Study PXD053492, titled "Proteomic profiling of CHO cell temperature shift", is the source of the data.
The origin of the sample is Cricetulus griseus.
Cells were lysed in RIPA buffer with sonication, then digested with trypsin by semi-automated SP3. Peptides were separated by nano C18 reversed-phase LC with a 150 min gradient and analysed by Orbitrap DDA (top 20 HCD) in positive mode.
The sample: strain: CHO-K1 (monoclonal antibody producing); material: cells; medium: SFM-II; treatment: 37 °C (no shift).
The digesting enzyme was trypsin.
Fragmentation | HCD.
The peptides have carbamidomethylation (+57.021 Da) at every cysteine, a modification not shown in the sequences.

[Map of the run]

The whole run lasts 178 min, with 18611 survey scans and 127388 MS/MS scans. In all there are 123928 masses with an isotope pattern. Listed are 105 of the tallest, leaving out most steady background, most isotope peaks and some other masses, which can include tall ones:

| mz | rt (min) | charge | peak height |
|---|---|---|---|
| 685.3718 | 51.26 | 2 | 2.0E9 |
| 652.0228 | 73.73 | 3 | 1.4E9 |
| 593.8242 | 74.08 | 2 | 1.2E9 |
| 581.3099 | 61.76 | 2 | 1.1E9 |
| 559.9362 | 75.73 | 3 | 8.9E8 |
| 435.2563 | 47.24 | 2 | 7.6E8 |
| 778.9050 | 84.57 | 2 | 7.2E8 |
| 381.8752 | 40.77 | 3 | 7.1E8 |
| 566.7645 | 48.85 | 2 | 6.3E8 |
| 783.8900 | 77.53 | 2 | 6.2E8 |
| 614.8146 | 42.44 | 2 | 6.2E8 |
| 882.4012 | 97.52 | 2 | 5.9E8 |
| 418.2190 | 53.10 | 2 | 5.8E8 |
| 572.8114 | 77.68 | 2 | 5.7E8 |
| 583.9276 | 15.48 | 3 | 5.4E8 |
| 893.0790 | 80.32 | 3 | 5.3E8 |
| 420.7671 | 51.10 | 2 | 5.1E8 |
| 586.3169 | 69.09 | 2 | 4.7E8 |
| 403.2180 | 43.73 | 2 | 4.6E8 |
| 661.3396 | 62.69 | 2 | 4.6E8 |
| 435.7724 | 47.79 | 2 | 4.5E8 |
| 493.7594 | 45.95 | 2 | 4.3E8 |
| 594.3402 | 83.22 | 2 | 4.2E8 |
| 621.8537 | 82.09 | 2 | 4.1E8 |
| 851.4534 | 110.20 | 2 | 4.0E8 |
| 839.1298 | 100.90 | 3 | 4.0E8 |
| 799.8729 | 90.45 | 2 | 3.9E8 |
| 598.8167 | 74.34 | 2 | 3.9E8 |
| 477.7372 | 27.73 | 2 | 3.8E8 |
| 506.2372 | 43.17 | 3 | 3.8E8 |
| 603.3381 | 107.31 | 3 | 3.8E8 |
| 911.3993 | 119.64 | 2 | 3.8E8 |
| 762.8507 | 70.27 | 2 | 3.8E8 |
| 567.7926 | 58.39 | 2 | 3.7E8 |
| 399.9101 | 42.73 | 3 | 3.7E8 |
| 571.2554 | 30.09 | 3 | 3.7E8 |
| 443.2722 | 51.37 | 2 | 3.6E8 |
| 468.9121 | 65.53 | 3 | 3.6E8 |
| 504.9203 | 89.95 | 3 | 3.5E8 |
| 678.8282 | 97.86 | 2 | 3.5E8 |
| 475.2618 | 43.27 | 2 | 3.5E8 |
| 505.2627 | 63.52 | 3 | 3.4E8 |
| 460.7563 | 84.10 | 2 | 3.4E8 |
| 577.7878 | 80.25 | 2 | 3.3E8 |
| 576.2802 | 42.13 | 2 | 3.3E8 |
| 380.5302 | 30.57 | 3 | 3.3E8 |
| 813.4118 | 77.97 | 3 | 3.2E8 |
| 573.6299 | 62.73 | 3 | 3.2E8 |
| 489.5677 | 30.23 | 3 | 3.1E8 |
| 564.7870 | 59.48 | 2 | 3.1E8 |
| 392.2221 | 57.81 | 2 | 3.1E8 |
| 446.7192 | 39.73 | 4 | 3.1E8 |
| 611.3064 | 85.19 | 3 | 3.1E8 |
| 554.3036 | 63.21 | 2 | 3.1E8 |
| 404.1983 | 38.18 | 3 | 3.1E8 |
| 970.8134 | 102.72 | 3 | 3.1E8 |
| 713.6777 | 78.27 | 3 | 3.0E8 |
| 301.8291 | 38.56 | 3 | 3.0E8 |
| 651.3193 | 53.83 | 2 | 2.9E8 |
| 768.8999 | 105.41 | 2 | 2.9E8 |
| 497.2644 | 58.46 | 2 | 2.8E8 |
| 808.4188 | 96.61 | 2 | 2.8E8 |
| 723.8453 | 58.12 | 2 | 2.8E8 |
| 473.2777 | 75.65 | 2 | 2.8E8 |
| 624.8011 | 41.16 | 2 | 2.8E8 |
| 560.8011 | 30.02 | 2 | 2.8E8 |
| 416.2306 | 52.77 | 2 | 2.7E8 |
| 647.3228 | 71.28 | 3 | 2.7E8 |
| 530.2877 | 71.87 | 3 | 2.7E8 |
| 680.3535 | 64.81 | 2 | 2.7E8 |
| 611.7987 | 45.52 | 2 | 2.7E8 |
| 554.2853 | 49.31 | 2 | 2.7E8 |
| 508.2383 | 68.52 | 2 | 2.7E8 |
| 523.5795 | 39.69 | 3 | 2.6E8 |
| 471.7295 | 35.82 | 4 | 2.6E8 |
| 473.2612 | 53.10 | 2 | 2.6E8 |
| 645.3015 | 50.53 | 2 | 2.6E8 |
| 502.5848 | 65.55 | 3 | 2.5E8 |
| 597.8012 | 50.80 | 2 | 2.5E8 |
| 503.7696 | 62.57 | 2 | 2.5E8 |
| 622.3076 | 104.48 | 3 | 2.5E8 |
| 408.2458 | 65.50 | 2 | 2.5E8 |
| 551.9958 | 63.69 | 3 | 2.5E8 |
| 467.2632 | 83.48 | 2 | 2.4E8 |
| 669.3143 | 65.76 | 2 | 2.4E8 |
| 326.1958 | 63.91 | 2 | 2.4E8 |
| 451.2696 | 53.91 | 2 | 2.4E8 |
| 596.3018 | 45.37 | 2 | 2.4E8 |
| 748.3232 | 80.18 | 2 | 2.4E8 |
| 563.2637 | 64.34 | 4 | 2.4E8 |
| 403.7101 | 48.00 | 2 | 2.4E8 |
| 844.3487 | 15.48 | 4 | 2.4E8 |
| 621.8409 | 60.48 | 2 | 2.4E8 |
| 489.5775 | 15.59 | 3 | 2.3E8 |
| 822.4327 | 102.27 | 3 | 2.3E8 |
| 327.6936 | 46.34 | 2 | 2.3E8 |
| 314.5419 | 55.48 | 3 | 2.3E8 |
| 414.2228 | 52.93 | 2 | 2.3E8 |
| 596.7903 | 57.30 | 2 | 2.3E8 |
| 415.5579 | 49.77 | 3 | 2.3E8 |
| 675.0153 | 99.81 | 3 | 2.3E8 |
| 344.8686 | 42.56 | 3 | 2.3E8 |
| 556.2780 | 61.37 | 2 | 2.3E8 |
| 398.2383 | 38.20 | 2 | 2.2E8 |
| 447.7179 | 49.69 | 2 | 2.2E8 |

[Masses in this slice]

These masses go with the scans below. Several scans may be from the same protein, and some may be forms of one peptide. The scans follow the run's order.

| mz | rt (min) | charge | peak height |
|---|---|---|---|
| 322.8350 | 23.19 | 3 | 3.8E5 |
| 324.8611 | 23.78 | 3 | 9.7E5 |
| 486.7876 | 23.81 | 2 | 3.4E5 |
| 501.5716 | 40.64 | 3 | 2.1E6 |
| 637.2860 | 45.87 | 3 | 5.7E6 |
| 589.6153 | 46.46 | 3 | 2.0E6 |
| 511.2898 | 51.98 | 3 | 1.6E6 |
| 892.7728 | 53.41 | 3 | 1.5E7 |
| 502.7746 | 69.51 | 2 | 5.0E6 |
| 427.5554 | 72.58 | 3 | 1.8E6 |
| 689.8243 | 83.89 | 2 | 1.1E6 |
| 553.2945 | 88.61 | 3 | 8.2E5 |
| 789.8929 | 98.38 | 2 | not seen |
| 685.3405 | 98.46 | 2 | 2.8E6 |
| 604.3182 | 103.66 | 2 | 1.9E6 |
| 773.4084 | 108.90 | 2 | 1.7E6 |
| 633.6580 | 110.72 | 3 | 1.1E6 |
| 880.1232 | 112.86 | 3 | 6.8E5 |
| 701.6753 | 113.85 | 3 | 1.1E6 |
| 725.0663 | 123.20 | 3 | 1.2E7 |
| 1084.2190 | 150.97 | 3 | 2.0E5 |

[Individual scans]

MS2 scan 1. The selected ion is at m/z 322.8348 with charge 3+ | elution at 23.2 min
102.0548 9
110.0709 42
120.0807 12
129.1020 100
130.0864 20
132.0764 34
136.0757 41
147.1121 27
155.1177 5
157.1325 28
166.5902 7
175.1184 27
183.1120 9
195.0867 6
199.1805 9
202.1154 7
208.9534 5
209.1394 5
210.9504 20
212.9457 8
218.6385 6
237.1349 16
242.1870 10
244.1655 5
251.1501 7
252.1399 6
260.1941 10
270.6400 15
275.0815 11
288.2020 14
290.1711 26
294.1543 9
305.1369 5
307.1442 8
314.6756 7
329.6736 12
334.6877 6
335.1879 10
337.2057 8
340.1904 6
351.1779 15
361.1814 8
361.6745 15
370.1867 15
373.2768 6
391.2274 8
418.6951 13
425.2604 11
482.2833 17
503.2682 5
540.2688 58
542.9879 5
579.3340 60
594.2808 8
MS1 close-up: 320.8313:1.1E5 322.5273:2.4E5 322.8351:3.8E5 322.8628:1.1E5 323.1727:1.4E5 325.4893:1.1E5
Peptide: LNCPGHLR
Probability: 0.99
Source protein: separase (Espl1, A0A9J7F916)
Identified fragments:
| m/z | ion |
|---|---|
| 110.0709 | imm(H) |
| 175.1184 | y1+ |
| 288.2020 | y2+ |
| 290.1711 | y5++ |
| 361.6745 | y6-NH3++ |
| 370.1867 | y6++ |
| 418.6951 | y7-NH3++ |
| 425.2604 | y3+ |
| 482.2833 | y4+ |
| 579.3340 | y5+ |

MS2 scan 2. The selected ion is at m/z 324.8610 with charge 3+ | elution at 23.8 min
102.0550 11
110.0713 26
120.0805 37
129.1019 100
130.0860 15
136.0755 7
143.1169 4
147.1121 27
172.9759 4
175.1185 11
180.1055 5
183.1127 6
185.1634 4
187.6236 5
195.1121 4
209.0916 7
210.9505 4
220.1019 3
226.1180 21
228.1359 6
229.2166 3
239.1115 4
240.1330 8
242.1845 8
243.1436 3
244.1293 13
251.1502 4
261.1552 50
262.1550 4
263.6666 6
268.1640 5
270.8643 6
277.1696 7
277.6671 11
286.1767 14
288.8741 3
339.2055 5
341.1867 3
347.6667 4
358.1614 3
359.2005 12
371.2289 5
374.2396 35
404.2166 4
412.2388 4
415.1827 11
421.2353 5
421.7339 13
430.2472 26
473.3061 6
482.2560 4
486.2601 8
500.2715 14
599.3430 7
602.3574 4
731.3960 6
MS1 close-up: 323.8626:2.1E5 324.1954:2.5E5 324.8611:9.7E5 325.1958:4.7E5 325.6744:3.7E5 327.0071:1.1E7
Peptide: LKEEVINK
Probability: 0.99
Source protein: Cilia- and flagella-associated protein 36 (H671_1g2804, A0A061IJF6)
Identified fragments:
| m/z | ion |
|---|---|
| 102.0550 | imm(E) |
| 129.1019 | y1-H2O+ |
| 130.0860 | y1-NH3+ |
| 147.1121 | y1+ |
| 187.6236 | y3++ |
| 242.1845 | b2+ |
| 243.1436 | y2-H2O+ |
| 244.1293 | y2-NH3+ |
| 261.1552 | y2+ |
| 358.1614 | internal EEV |
| 371.2289 | b3+ |
| 374.2396 | y3+ |
| 421.2353 | y7-H2O++ |
| 421.7339 | y7-NH3++ |
| 430.2472 | y7++ |
| 473.3061 | y4+ |
| 482.2560 | b4-H2O+ |
| 500.2715 | b4+ |
| 599.3430 | b5+ |
| 602.3574 | y5+ |
| 731.3960 | y6+ |

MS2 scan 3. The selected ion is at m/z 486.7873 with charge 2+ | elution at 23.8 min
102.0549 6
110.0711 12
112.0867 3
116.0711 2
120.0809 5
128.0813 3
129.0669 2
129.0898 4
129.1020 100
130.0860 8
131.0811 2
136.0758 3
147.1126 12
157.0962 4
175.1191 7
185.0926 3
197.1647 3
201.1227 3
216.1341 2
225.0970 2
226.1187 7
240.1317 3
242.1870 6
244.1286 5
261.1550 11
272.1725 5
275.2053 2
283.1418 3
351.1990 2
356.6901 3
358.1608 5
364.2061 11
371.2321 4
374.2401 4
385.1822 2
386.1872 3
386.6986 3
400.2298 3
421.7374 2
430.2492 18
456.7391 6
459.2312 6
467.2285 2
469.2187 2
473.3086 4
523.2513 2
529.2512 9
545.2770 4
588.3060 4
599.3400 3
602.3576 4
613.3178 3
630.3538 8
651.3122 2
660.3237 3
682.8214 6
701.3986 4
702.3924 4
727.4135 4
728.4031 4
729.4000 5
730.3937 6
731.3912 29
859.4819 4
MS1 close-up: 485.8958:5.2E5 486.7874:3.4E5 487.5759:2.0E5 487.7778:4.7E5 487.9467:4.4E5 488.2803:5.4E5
The same neutral mass as scan 2, at another charge and at about the same time. The peaks in common include scan 2's b5+, y1+, y2+, y3+, y4+, y5+, y6+ and y7++.
Peptide: LKEEVINK
Probability: 0.99
Source protein: Cilia- and flagella-associated protein 36 (H671_1g2804, A0A061IJF6)
Identified fragments:
| m/z | ion |
|---|---|
| 102.0549 | imm(E) |
| 129.1020 | y1-H2O+ |
| 130.0860 | y1-NH3+ |
| 147.1126 | y1+ |
| 242.1870 | b2+ |
| 244.1286 | y2-NH3+ |
| 261.1550 | y2+ |
| 358.1608 | internal EEV |
| 371.2321 | b3+ |
| 374.2401 | y3+ |
| 421.7374 | y7-NH3++ |
| 430.2492 | y7++ |
| 473.3086 | y4+ |
| 599.3400 | b5+ |
| 602.3576 | y5+ |
| 731.3912 | y6+ |
| 859.4819 | y7+ |

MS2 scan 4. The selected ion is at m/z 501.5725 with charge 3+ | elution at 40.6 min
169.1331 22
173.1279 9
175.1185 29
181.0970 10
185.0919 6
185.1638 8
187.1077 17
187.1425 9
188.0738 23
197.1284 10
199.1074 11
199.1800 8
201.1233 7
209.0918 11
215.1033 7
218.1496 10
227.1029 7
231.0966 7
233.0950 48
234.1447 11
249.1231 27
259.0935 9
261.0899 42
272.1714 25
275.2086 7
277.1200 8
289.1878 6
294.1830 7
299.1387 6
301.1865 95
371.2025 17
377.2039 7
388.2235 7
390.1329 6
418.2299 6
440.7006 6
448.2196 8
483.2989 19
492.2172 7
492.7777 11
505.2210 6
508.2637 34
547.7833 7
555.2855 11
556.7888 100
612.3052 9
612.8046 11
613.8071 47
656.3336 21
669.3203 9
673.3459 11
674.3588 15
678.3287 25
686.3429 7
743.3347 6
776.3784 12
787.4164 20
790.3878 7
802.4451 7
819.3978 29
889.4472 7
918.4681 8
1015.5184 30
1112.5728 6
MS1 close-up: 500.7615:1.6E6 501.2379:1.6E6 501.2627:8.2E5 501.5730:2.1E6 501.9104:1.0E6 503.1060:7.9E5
Peptide: MEEPPVYTHEAAK via the M+1 peak
Probability: 0.99
Source protein: Cilia- and flagella-associated protein 36 (H671_1g2804, A0A061IJF6)
Identified fragments:
| m/z | ion |
|---|---|
| 201.1233 | y2-NH3+ |
| 218.1496 | y2+ |
| 233.0950 | a2+ |
| 261.0899 | b2+ |
| 289.1878 | y3+ |
| 294.1830 | internal PPV |
| 390.1329 | b3+ |
| 418.2299 | y4+ |
| 508.2637 | y9++ |
| 547.7833 | y10-H2O++ |
| 555.2855 | y5+ |
| 556.7888 | y10++ |
| 612.3052 | y11-H2O++ |
| 612.8046 | y11-H2O++ 13C |
| 656.3336 | y6+ |
| 819.3978 | y7+ |
| 918.4681 | y8+ |
| 1015.5184 | y9+ |
| 1112.5728 | y10+ |

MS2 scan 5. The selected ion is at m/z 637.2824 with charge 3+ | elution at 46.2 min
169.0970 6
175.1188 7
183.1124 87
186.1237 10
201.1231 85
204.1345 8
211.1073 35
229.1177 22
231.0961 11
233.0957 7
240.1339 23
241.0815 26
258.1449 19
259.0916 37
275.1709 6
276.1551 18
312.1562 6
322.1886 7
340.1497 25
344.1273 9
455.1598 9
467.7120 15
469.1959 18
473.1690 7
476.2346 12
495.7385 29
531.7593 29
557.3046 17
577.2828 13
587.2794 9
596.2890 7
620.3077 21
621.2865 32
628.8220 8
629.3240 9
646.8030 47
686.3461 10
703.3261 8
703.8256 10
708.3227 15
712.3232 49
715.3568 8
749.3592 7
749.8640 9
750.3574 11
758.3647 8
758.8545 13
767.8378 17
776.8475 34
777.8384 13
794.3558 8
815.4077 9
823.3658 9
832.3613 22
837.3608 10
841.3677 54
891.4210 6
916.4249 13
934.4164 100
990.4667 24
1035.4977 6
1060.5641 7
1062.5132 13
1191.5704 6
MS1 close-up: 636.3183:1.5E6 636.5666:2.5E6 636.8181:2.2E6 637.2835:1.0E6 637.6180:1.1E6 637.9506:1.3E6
Peptide: EVEEMTEKPEMTAEEK
Probability: 0.99
Source protein: Cilia- and flagella-associated protein 36 (H671_1g2804, A0A061IJF6)
Identified fragments:
| m/z | ion |
|---|---|
| 201.1231 | a2+ |
| 211.1073 | b2-H2O+ |
| 229.1177 | b2+ |
| 231.0961 | internal TE |
| 233.0957 | internal MT |
| 241.0815 | internal EE-H2O |
| 258.1449 | y2-H2O+ |
| 259.0916 | internal EE |
| 276.1551 | y2+ |
| 340.1497 | b3-H2O+ |
| 467.7120 | y8++ |
| 469.1959 | b4-H2O+ |
| 476.2346 | y4+ |
| 531.7593 | y9++ |
| 577.2828 | y5+ |
| 587.2794 | y10-H2O++ |
| 646.8030 | y11++ |
| 703.3261 | y12-H2O++ |
| 703.8256 | y12-H2O++ 13C |
| 708.3227 | y6+ |
| 712.3232 | y12++ |
| 767.8378 | y13-H2O++ |
| 776.8475 | y13++ |
| 832.3613 | y14-H2O++ |
| 837.3608 | y7+ |
| 841.3677 | y14++ |
| 934.4164 | y8+ |
| 1062.5132 | y9+ |

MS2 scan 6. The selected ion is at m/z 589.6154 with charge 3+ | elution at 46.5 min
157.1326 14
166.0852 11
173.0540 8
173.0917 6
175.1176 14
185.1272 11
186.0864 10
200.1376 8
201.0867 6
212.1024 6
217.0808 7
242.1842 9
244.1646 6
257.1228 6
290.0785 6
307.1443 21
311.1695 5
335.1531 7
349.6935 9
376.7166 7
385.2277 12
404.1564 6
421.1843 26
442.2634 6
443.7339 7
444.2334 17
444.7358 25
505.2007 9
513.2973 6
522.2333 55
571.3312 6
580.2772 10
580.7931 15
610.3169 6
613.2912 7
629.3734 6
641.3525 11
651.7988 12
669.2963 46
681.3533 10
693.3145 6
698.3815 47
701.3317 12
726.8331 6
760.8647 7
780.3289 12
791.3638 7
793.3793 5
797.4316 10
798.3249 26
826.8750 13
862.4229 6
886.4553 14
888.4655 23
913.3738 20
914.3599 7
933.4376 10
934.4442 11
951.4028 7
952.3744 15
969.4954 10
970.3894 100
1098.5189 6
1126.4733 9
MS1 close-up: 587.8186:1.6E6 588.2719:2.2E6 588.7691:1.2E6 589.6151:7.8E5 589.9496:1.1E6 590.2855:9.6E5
Peptide: LKEAAQGVGDEFTNCK
Probability: 0.99
Source protein: Sorting nexin-8 (Snx8, A0A8C2QEV8)
Identified fragments:
| m/z | ion |
|---|---|
| 173.0540 | internal GD |
| 173.0917 | internal EA-CO |
| 186.0864 | internal QG |
| 201.0867 | internal EA |
| 242.1842 | b2+ |
| 257.1228 | internal AQG |
| 307.1443 | y2+ |
| 335.1531 | y5++ |
| 349.6935 | b7++ |
| 404.1564 | y3-NH3+ |
| 421.1843 | y3+ |
| 442.2634 | b4+ |
| 505.2007 | y4-NH3+ |
| 513.2973 | b5+ |
| 522.2333 | y4+ |
| 641.3525 | b6+ |
| 669.2963 | y5+ |
| 681.3533 | b7-NH3+ |
| 698.3815 | b7+ |
| 780.3289 | y6-H2O+ |
| 913.3738 | y7+ |
| 952.3744 | y8-H2O+ |
| 969.4954 | b10+ |
| 970.3894 | y8+ |
| 1126.4733 | y10+ |

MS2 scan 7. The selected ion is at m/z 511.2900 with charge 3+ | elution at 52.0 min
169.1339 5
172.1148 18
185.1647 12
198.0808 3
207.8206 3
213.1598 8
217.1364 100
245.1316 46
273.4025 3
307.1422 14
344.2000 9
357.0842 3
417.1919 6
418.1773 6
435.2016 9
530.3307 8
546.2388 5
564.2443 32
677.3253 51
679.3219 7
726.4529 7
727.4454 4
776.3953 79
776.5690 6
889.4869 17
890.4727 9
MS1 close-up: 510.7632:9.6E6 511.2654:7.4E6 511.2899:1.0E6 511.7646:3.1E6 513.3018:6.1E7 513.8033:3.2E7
Peptide: DITVAVKKLEEMR
Probability: 0.70
Source protein: Coiled-coil domain-containing protein 175 isoform X2 (Ccdc175, A0A9J7G1F8), if the peptide is right
Identified fragments:
| m/z | ion |
|---|---|
| 417.1919 | y3-H2O+ |
| 418.1773 | y3-NH3+ |
| 435.2016 | y3+ |
| 546.2388 | y4-H2O+ |
| 564.2443 | y4+ |
| 677.3253 | y5+ |
| 727.4454 | b7+ |

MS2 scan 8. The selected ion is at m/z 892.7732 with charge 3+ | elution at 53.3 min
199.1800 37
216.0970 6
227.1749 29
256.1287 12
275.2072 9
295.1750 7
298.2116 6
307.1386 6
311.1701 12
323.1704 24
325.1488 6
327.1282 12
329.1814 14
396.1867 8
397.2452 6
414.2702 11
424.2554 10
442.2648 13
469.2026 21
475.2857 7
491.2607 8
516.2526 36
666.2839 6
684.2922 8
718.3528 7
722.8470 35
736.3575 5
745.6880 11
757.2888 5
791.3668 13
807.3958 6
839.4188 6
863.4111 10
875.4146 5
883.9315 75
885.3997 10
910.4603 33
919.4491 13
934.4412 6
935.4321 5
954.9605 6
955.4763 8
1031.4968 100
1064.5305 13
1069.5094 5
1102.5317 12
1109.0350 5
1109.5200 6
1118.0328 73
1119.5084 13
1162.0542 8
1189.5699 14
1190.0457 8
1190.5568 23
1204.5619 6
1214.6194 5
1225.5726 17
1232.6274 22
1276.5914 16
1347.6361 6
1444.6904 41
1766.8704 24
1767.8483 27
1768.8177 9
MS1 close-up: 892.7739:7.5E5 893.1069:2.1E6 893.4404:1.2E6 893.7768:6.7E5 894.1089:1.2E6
Peptide: SSTPRAPAAPAGPAAVPSEGSGGSTPGWR
Probability: 0.60
Source protein: Major centromere autoantigen B (I79_005020, G3H425), if the peptide is right
Identified fragments:
| m/z | ion |
|---|---|
| 722.8470 | y15++ |
| 919.4491 | y20++ |
| 954.9605 | y21++ |
| 1064.5305 | b12+ |
| 1214.6194 | b14-H2O+ |
| 1232.6274 | b14+ |
| 1444.6904 | y15+ |

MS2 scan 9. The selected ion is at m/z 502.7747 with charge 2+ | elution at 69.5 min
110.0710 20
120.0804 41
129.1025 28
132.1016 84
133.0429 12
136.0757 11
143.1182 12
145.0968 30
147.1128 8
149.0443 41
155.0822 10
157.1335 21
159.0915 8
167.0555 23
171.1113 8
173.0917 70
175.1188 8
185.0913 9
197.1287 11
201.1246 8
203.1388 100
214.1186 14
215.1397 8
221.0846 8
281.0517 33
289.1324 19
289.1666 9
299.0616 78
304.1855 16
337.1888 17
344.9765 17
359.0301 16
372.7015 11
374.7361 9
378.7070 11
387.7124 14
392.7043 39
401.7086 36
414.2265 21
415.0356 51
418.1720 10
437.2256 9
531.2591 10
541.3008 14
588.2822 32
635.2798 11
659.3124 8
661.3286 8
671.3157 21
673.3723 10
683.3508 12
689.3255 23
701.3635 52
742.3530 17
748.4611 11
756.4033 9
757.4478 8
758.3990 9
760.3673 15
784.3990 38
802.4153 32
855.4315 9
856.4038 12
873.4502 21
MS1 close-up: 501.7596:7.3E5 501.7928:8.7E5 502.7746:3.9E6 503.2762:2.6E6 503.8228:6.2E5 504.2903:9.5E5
Peptide: CKELGITAL
Probability: 0.99
Source protein: Small ribosomal subunit protein uS11 (RPS14, P62265)
Identified fragments:
| m/z | ion |
|---|---|
| 132.1016 | y1+ |
| 133.0429 | a1+ |
| 203.1388 | y2+ |
| 289.1324 | b2+ |
| 304.1855 | y3+ |
| 392.7043 | b7-H2O++ |
| 401.7086 | b7++ |
| 418.1720 | b3+ |
| 437.2256 | b8++ |
| 531.2591 | b4+ |
| 588.2822 | b5+ |
| 673.3723 | a6+ |
| 683.3508 | b6-H2O+ |
| 701.3635 | b6+ |
| 784.3990 | b7-H2O+ |
| 802.4153 | b7+ |
| 855.4315 | b8-H2O+ |
| 873.4502 | b8+ |

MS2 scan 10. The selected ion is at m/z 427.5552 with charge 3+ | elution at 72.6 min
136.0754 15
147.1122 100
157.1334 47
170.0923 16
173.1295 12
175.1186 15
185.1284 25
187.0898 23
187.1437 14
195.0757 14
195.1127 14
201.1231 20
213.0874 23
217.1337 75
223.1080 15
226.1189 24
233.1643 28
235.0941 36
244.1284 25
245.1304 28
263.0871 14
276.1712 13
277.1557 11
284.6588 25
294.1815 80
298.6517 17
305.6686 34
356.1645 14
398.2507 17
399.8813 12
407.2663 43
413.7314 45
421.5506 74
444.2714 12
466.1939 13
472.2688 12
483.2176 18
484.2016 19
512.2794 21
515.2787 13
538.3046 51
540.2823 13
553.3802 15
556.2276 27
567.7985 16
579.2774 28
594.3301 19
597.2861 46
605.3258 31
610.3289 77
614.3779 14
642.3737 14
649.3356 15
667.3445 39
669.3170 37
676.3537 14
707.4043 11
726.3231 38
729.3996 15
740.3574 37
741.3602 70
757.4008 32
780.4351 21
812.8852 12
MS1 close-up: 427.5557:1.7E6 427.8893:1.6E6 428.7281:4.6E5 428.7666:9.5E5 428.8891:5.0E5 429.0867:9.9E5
Peptide: QEDKLEMLFK
Probability: 0.99
Source protein: Protein transport protein Sec24C (Sec24c, G3GWP1)
Identified fragments:
| m/z | ion |
|---|---|
| 147.1122 | y1+ |
| 276.1712 | y2-H2O+ |
| 277.1557 | y2-NH3+ |
| 294.1815 | y2+ |
| 298.6517 | b5-H2O++ |
| 407.2663 | y3+ |
| 421.5506 | prec-H2O+++ |
| 483.2176 | b4-H2O+ |
| 484.2016 | b4-NH3+ |
| 512.2794 | y8++ |
| 538.3046 | y4+ |
| 567.7985 | y9-H2O++ |
| 597.2861 | b5-NH3+ |
| 649.3356 | y5-H2O+ |
| 667.3445 | y5+ |
| 726.3231 | b6-NH3+ |
| 780.4351 | y6+ |

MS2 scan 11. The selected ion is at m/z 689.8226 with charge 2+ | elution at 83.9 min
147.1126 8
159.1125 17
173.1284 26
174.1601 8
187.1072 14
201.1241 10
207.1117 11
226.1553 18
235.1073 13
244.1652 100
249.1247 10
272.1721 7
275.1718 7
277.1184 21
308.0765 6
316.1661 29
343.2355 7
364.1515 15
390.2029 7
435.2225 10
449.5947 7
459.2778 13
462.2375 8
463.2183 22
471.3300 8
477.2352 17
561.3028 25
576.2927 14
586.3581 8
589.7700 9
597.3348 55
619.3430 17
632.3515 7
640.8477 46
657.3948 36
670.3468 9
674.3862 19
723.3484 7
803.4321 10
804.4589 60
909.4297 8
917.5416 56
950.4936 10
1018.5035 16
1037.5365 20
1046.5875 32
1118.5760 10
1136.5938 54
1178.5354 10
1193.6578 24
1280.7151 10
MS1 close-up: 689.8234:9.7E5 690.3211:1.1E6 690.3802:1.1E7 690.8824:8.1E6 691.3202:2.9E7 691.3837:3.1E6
Peptide: SLCGYQTFFAGK
Probability: 0.90
Source protein: N-acetylglucosamine-6-sulfatase (Gns, A0A8C2QDM5)
Identified fragments:
| m/z | ion |
|---|---|
| 147.1126 | y1+ |
| 173.1284 | a2+ |
| 187.1072 | y2-NH3+ |
| 201.1241 | b2+ |
| 275.1718 | y3+ |
| 589.7700 | y10++ |
| 1018.5035 | y9+ |
| 1178.5354 | y10+ |

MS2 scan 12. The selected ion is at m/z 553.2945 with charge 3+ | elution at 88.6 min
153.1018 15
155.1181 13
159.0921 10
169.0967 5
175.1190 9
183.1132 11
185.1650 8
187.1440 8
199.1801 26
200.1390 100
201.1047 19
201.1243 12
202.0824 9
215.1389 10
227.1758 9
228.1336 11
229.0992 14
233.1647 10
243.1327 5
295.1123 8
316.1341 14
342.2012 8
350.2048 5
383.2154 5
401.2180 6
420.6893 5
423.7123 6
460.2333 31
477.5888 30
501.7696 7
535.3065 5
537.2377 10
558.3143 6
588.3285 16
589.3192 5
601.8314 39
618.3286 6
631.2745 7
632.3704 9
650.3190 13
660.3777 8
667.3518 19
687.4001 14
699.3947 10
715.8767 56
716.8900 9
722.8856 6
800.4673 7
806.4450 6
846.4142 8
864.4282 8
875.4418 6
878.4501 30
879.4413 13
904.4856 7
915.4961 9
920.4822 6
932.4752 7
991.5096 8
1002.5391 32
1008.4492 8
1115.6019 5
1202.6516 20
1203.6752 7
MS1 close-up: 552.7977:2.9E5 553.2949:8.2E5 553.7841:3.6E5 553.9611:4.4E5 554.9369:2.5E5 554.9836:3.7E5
Peptide: NIPMSISDIVKPGMR
Probability: 0.99
Source protein: DnaJ heat shock protein family (Hsp40) member B4 (Dnajb4, A0A098KXB5)
Identified fragments:
| m/z | ion |
|---|---|
| 175.1190 | y1+ |
| 183.1132 | internal SI-H2O |
| 200.1390 | a2+ |
| 201.1047 | internal PM-CO |
| 201.1243 | internal SI |
| 228.1336 | b2+ |
| 229.0992 | internal PM |
| 316.1341 | internal PMS |
| 460.2333 | y4+ |
| 477.5888 | y13+++ |
| 501.7696 | y9++ |
| 558.3143 | y10++ |
| 588.3285 | y5+ |
| 601.8314 | y11++ |
| 631.2745 | internal PMSISD |
| 667.3518 | y12++ |
| 687.4001 | y6+ |
| 715.8767 | y13++ |
| 915.4961 | y8+ |
| 1002.5391 | y9+ |
| 1202.6516 | y11+ |

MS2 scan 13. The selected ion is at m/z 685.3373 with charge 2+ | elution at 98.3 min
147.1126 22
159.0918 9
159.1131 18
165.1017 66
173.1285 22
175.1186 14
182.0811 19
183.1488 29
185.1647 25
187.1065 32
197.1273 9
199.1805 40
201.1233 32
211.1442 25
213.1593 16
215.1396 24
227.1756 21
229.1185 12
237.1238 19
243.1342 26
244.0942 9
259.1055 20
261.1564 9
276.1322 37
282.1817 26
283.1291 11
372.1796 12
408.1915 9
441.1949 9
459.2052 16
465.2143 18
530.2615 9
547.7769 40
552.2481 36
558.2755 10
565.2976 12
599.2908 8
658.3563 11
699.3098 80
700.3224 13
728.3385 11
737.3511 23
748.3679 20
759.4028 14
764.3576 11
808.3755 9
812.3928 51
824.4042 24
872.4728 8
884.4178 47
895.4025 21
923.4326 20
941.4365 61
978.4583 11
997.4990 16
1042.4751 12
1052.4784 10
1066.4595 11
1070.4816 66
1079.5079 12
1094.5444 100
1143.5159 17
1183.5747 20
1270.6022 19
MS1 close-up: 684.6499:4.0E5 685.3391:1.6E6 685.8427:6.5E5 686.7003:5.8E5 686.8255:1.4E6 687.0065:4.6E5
Peptide: VSLEEIFSGCTK
Probability: 0.99
Source protein: DnaJ heat shock protein family (Hsp40) member B4 (Dnajb4, A0A098KXB5)
Identified fragments:
| m/z | ion |
|---|---|
| 147.1126 | y1+ |
| 159.1131 | a2+ |
| 187.1065 | b2+ |
| 282.1817 | b3-H2O+ |
| 408.1915 | y3+ |
| 459.2052 | internal SLEE |
| 465.2143 | y4+ |
| 552.2481 | y5+ |
| 558.2755 | b5+ |
| 699.3098 | y6+ |
| 812.3928 | y7+ |
| 923.4326 | y8-H2O+ |
| 941.4365 | y8+ |
| 1052.4784 | y9-H2O+ |
| 1070.4816 | y9+ |
| 1183.5747 | y10+ |
| 1270.6022 | y11+ |
Likely co-fragmented peptide: FQPLFGDFAAEK [z=2] - b2+ 276.1322, y5+ 565.2976, y7+ 737.3511, y8+ 884.4178, y9+ 997.4990, y10+ 1094.5444

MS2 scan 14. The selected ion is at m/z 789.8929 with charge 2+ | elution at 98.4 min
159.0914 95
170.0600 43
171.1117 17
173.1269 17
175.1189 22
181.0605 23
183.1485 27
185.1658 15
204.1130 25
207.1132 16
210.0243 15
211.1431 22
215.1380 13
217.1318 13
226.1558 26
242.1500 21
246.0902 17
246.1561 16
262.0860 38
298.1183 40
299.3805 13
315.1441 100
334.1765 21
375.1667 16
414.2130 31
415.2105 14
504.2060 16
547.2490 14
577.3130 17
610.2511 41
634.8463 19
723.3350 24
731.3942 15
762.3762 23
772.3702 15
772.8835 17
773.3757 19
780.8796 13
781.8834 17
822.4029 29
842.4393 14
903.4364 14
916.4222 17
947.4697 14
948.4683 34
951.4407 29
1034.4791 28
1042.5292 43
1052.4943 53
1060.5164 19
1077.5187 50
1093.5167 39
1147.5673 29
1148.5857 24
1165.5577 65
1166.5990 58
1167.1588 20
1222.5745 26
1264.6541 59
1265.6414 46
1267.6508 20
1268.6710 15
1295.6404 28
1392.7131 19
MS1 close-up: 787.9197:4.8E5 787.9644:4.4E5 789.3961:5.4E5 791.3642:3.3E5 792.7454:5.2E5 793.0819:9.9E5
Peptide: WQVLTEVLSCSEK
Probability: 0.99
Source protein: separase (Espl1, A0A9J7F916)
Identified fragments:
| m/z | ion |
|---|---|
| 159.0914 | imm(W) |
| 298.1183 | b2-NH3+ |
| 315.1441 | b2+ |
| 414.2130 | b3+ |
| 610.2511 | y5+ |
| 723.3350 | y6+ |
| 780.8796 | prec-H2O++ |
| 822.4029 | y7+ |
| 951.4407 | y8+ |
| 1034.4791 | y9-H2O+ |
| 1052.4943 | y9+ |
| 1147.5673 | y10-H2O+ |
| 1165.5577 | y10+ |
| 1264.6541 | y11+ |
| 1392.7131 | y12+ |

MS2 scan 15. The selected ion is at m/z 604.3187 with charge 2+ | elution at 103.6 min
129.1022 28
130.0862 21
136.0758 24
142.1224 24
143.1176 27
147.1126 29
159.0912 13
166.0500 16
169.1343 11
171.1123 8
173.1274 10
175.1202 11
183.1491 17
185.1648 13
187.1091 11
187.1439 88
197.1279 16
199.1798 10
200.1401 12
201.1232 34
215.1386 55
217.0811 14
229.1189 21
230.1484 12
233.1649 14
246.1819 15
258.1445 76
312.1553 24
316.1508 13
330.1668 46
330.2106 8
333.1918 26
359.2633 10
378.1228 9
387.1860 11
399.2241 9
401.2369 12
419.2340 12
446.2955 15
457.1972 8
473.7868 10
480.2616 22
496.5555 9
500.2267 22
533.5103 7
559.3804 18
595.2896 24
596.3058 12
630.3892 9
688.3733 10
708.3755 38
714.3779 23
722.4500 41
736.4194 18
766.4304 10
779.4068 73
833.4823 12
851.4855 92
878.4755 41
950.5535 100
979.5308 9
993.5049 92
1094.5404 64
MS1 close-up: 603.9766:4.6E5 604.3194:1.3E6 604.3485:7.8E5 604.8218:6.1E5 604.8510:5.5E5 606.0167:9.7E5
Peptide: ITDVALDFWK
Probability: 0.99
Source protein: Torsin (Tor1a, G3IGZ7)
Identified fragments:
| m/z | ion |
|---|---|
| 129.1022 | y1-H2O+ |
| 130.0862 | y1-NH3+ |
| 143.1176 | internal VA-CO |
| 147.1126 | y1+ |
| 159.0912 | imm(W) |
| 171.1123 | internal VA |
| 187.1439 | a2+ |
| 197.1279 | b2-H2O+ |
| 201.1232 | internal LD-CO |
| 215.1386 | b2+ |
| 217.0811 | internal TD |
| 229.1189 | internal LD |
| 312.1553 | b3-H2O+ |
| 316.1508 | internal TDV |
| 330.1668 | b3+ |
| 333.1918 | y2+ |
| 387.1860 | internal TDVA |
| 399.2241 | internal DVAL |
| 480.2616 | y3+ |
| 595.2896 | y4+ |
| 708.3755 | y5+ |
| 779.4068 | y6+ |
| 878.4755 | y7+ |
| 993.5049 | y8+ |
| 1094.5404 | y9+ |
Likely co-fragmented peptide: SGIVEYLSLVK [z=2] - y2+ 246.1819, b3+ 258.1445, y3+ 359.2633, y4+ 446.2955, y5+ 559.3804, y7+ 851.4855, y8+ 950.5535

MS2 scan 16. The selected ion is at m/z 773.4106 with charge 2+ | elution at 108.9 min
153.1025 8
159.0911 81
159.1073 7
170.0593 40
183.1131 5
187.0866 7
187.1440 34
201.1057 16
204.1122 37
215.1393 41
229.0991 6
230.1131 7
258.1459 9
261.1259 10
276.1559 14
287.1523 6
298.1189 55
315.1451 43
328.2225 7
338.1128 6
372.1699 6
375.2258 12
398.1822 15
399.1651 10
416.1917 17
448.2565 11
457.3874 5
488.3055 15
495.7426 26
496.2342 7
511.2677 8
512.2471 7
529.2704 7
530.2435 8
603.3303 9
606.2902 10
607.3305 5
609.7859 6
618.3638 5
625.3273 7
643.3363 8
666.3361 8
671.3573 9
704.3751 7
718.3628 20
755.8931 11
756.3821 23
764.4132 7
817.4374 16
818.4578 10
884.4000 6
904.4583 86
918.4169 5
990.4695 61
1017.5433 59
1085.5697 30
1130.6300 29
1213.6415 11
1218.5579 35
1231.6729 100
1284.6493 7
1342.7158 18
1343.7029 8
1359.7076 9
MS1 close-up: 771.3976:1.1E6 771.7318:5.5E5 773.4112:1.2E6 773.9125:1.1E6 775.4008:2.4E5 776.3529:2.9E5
Peptide: WQTLLSVDDLVEK
Probability: 0.99
Source protein: N-acetylglucosamine-6-sulfatase (Gns, A0A8C2QDM5)
Identified fragments:
| m/z | ion |
|---|---|
| 159.0911 | imm(W) |
| 187.1440 | internal TL-CO |
| 215.1393 | internal TL |
| 230.1131 | internal QT |
| 258.1459 | y2-H2O+ |
| 276.1559 | y2+ |
| 287.1523 | a2+ |
| 298.1189 | b2-NH3+ |
| 315.1451 | b2+ |
| 328.2225 | internal TLL |
| 375.2258 | y3+ |
| 398.1822 | b3-H2O+ |
| 399.1651 | b3-NH3+ |
| 416.1917 | b3+ |
| 488.3055 | y4+ |
| 511.2677 | b4-H2O+ |
| 512.2471 | b4-NH3+ |
| 529.2704 | b4+ |
| 603.3303 | y5+ |
| 607.3305 | y11-H2O++ |
| 625.3273 | b5-NH3+ |
| 671.3573 | y12-H2O++ |
| 718.3628 | y6+ |
| 764.4132 | prec-H2O++ |
| 817.4374 | y7+ |
| 904.4583 | y8+ |
| 1017.5433 | y9+ |
| 1130.6300 | y10+ |
| 1231.6729 | y11+ |
| 1342.7158 | y12-NH3+ |

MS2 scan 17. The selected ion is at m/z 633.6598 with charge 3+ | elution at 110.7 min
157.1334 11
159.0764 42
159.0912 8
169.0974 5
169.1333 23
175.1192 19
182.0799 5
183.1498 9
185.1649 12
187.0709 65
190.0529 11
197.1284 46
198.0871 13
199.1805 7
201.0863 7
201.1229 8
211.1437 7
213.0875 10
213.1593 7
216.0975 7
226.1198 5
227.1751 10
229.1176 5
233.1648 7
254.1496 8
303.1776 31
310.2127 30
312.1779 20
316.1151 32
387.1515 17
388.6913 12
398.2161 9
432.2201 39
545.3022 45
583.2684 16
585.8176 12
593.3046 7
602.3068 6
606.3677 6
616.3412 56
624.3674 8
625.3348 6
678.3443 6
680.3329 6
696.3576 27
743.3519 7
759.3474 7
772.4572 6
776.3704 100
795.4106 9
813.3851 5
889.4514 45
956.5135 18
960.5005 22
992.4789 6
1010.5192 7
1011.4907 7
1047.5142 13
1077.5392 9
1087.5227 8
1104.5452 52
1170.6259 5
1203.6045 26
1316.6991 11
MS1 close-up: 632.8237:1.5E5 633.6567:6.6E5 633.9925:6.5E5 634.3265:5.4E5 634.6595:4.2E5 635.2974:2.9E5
Peptide: GEEAPVIVGSALCALEQR
Probability: 0.99
Source protein: Elongation factor Tu (H671_3g10221, A0A061IAR7)
Identified fragments:
| m/z | ion |
|---|---|
| 159.0764 | a2+ |
| 169.0974 | internal AP |
| 169.1333 | internal PV-CO |
| 175.1192 | y1+ |
| 185.1649 | internal VI-CO |
| 187.0709 | b2+ |
| 197.1284 | internal PV |
| 198.0871 | internal GSA-H2O |
| 201.0863 | internal EA |
| 213.1593 | internal VI |
| 216.0975 | internal GSA |
| 303.1776 | y2+ |
| 310.2127 | internal PVI |
| 316.1151 | b3+ |
| 387.1515 | b4+ |
| 388.6913 | y6++ |
| 432.2201 | y3+ |
| 545.3022 | y4+ |
| 583.2684 | b6+ |
| 593.3046 | y11-H2O++ |
| 602.3068 | y11++ |
| 616.3412 | y5+ |
| 678.3443 | b7-H2O+ |
| 696.3576 | b7+ |
| 759.3474 | y6-NH3+ |
| 776.3704 | y6+ |
| 795.4106 | b8+ |
| 889.4514 | y7+ |
| 960.5005 | y8+ |
| 1010.5192 | b11+ |
| 1047.5142 | y9+ |
| 1087.5227 | y10-NH3+ |
| 1104.5452 | y10+ |
| 1203.6045 | y11+ |
| 1316.6991 | y12+ |

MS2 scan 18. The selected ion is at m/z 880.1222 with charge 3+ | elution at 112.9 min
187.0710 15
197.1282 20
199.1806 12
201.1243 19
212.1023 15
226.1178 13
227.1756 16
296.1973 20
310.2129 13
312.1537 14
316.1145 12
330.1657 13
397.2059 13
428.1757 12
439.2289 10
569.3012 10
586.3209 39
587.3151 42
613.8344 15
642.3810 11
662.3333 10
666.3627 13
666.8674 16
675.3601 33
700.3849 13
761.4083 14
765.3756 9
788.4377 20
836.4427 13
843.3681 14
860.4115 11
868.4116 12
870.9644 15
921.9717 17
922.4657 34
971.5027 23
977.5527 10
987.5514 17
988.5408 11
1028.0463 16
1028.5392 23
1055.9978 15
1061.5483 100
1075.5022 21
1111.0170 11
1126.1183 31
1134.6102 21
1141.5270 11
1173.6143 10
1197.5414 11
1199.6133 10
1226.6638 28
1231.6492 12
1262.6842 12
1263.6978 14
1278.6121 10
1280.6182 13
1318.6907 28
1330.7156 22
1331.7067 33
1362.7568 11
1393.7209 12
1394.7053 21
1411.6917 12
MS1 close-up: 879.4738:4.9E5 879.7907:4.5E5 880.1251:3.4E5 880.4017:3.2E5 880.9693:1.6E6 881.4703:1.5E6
Peptide: GEEAPVIVGSALCALEQRDPELGVK via the M+1 peak
Probability: 0.90
Source protein: Elongation factor Tu (H671_3g10221, A0A061IAR7)
Identified fragments:
| m/z | ion |
|---|---|
| 187.0710 | b2+ |
| 316.1145 | b3+ |
| 642.3810 | y6+ |
| 921.9717 | y17++ |
| 922.4657 | y17++ 13C |
| 971.5027 | y18++ |
| 1028.0463 | y19++ |
| 1028.5392 | y19++ 13C |

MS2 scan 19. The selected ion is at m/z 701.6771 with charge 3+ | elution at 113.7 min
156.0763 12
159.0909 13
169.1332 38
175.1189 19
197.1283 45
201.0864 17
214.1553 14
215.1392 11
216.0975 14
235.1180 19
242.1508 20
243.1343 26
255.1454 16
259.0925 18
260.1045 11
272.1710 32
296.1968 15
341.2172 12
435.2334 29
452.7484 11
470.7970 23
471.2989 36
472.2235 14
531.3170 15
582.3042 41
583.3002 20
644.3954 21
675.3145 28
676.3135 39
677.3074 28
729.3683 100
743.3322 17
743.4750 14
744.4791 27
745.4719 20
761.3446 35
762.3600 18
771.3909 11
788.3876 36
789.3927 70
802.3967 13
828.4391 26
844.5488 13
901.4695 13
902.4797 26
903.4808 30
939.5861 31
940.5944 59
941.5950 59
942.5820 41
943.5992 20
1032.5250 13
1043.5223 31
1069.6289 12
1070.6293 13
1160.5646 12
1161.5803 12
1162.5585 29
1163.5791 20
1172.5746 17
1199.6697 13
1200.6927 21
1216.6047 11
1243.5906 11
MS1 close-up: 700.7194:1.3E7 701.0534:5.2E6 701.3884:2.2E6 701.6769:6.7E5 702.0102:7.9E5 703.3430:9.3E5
Peptide: QLVSSMDVAETNVFFYPR
Probability: 0.99
Source protein: Protein transport protein Sec24C (Sec24c, G3GWP1)
Identified fragments:
| m/z | ion |
|---|---|
| 175.1189 | y1+ |
| 214.1553 | a2+ |
| 242.1508 | b2+ |
| 255.1454 | y2-NH3+ |
| 272.1710 | y2+ |
| 341.2172 | b3+ |
| 435.2334 | y3+ |
| 582.3042 | y4+ |
| 729.3683 | y5+ |
| 743.3322 | b7-H2O+ |
| 761.3446 | b7+ |
| 828.4391 | y6+ |
| 1043.5223 | y8+ |
| 1172.5746 | y9+ |
| 1243.5906 | y10+ |

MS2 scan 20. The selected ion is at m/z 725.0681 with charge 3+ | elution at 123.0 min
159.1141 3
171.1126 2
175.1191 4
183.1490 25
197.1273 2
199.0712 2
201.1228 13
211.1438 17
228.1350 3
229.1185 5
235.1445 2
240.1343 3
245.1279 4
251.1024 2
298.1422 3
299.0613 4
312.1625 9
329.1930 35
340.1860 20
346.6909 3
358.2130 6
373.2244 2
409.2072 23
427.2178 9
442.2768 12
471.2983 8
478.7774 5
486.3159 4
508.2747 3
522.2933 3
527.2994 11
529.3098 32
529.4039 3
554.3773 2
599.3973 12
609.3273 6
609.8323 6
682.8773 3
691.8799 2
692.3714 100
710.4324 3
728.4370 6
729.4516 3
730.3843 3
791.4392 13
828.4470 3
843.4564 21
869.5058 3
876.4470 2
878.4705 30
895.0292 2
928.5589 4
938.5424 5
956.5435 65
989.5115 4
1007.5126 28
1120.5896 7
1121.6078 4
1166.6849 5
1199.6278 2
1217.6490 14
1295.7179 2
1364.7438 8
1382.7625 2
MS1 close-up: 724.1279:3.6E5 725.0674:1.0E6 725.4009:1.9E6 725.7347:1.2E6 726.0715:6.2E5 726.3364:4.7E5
Peptide: DLEKPFLLPIESVYSIPGR
Probability: 0.99
Source protein: Elongation factor Tu (H671_3g10221, A0A061IAR7)
Identified fragments:
| m/z | ion |
|---|---|
| 175.1191 | y1+ |
| 183.1490 | internal LP-CO |
| 201.1228 | a2+ |
| 211.1438 | internal LP |
| 229.1185 | b2+ |
| 245.1279 | internal PF |
| 251.1024 | internal YS |
| 312.1625 | y3-NH3+ |
| 329.1930 | y3+ |
| 340.1860 | internal PIE |
| 346.6909 | y6++ |
| 358.2130 | internal PFL |
| 373.2244 | internal KPF |
| 427.2178 | internal PIES |
| 442.2768 | y4+ |
| 471.2983 | internal PFLL |
| 478.7774 | b8++ |
| 527.2994 | b9++ |
| 529.3098 | y5+ |
| 609.3273 | y11++ |
| 609.8323 | y11++ 13C |
| 682.8773 | b12-H2O++ |
| 691.8799 | b12++ |
| 692.3714 | y6+ |
| 730.3843 | b6+ |
| 791.4392 | y7+ |
| 843.4564 | b7+ |
| 878.4705 | y8+ |
| 938.5424 | b8-H2O+ |
| 956.5435 | b8+ |
| 989.5115 | y9-H2O+ |
| 1007.5126 | y9+ |
| 1120.5896 | y10+ |
| 1166.6849 | b10+ |
| 1199.6278 | y11-H2O+ |
| 1217.6490 | y11+ |
| 1295.7179 | b11+ |
| 1364.7438 | b12-H2O+ |
| 1382.7625 | b12+ |

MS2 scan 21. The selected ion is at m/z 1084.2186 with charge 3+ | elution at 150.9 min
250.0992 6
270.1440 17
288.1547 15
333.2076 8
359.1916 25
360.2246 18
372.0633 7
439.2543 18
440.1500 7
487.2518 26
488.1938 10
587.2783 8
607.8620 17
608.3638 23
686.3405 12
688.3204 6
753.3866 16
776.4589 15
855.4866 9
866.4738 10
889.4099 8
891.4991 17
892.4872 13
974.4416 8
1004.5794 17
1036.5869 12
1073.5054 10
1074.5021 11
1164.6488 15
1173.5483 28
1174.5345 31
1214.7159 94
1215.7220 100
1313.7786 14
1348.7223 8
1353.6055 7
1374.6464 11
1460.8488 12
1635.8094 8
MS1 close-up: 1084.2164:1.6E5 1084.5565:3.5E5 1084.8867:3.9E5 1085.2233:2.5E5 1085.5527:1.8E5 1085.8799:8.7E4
Peptide: SSLAQPQMMVVSDVADMFVPLLDGFLVNVK
Probability: 0.90
Source protein: Protein transport protein Sec24C (Sec24c, G3GWP1)
Identified fragments:
| m/z | ion |
|---|---|
| 270.1440 | b3-H2O+ |
| 288.1547 | b3+ |
| 359.1916 | b4+ |
| 360.2246 | y3+ |
| 439.2543 | internal PLLD |
| 487.2518 | b5+ |
| 607.8620 | y11++ |
| 608.3638 | y11++ 13C |
| 686.3405 | internal PQMMVV |
| 776.4589 | y7+ |
| 891.4991 | y8+ |
| 974.4416 | b9+ |
| 1004.5794 | y9+ |
| 1073.5054 | b10+ |
| 1074.5021 | b10+ 13C |
| 1214.7159 | y11+ |
| 1215.7220 | y11+ 13C |
| 1313.7786 | y12+ |
| 1374.6464 | b13+ |
| 1460.8488 | y13+ |

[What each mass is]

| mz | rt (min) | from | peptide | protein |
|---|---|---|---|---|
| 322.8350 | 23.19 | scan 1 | LNCPGHLR | Espl1 |
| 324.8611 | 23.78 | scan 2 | LKEEVINK | Cilia- and flagella-associated protein 36 (A0A061IJF6) |
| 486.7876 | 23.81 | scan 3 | LKEEVINK | Cilia- and flagella-associated protein 36 (A0A061IJF6) |
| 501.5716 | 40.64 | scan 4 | MEEPPVYTHEAAK via the M+1 peak | Cilia- and flagella-associated protein 36 (A0A061IJF6) |
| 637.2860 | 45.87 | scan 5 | EVEEMTEKPEMTAEEK | Cilia- and flagella-associated protein 36 (A0A061IJF6) |
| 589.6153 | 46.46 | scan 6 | LKEAAQGVGDEFTNCK | Snx8 |
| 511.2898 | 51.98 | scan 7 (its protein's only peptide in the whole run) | DITVAVKKLEEMR (uncertain) | Ccdc175, if the peptide is right (rests on one peptide) |
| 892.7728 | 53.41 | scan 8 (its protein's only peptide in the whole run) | SSTPRAPAAPAGPAAVPSEGSGGSTPGWR (uncertain) | Major centromere autoantigen B (G3H425), if the peptide is right (rests on one peptide) |
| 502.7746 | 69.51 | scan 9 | CKELGITAL | RPS14 |
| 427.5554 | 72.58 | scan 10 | QEDKLEMLFK | Sec24c |
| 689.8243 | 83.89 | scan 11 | SLCGYQTFFAGK | Gns |
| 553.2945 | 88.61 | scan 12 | NIPMSISDIVKPGMR | Dnajb4 |
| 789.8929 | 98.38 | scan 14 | WQVLTEVLSCSEK | Espl1 |
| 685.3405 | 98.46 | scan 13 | VSLEEIFSGCTK | Dnajb4 |
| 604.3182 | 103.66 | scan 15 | ITDVALDFWK | Tor1a |
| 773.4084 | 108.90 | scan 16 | WQTLLSVDDLVEK | Gns |
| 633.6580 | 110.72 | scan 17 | GEEAPVIVGSALCALEQR | Elongation factor Tu (A0A061IAR7) |
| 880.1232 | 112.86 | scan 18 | GEEAPVIVGSALCALEQRDPELGVK via the M+1 peak | Elongation factor Tu (A0A061IAR7) |
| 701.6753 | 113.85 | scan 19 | QLVSSMDVAETNVFFYPR | Sec24c |
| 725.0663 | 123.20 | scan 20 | DLEKPFLLPIESVYSIPGR | Elongation factor Tu (A0A061IAR7) |
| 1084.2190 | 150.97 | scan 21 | SSLAQPQMMVVSDVADMFVPLLDGFLVNVK | Sec24c |

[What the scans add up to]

- Scans 1 and 14: 2 peptides of separase (Espl1, A0A9J7F916). These scans cover residues 65-72 and 976-988 of its 2128 residues.
- Scans 2, 3, 4 and 5: 3 peptides of Cilia- and flagella-associated protein 36 (H671_1g2804, A0A061IJF6). These scans cover residues 203-215, 326-341 and 354-361 of its 361 residues.
- Scans 10, 19 and 21: 3 peptides of Protein transport protein Sec24C (Sec24c, G3GWP1). These scans cover residues 564-593, 934-951 and 1055-1064 of its 1095 residues.
- Scans 11 and 16: 2 peptides of N-acetylglucosamine-6-sulfatase (Gns, A0A8C2QDM5). These scans cover residues 127-138 and 282-294 of its 541 residues.
- Scans 12 and 13: 2 peptides of DnaJ heat shock protein family (Hsp40) member B4 (Dnajb4, A0A098KXB5). These scans cover residues 166-177 and 276-290 of its 337 residues.
- Scans 17, 18 and 20: 3 peptides of Elongation factor Tu (H671_3g10221, A0A061IAR7). These scans cover residues 216-240 and 259-277 of its 458 residues.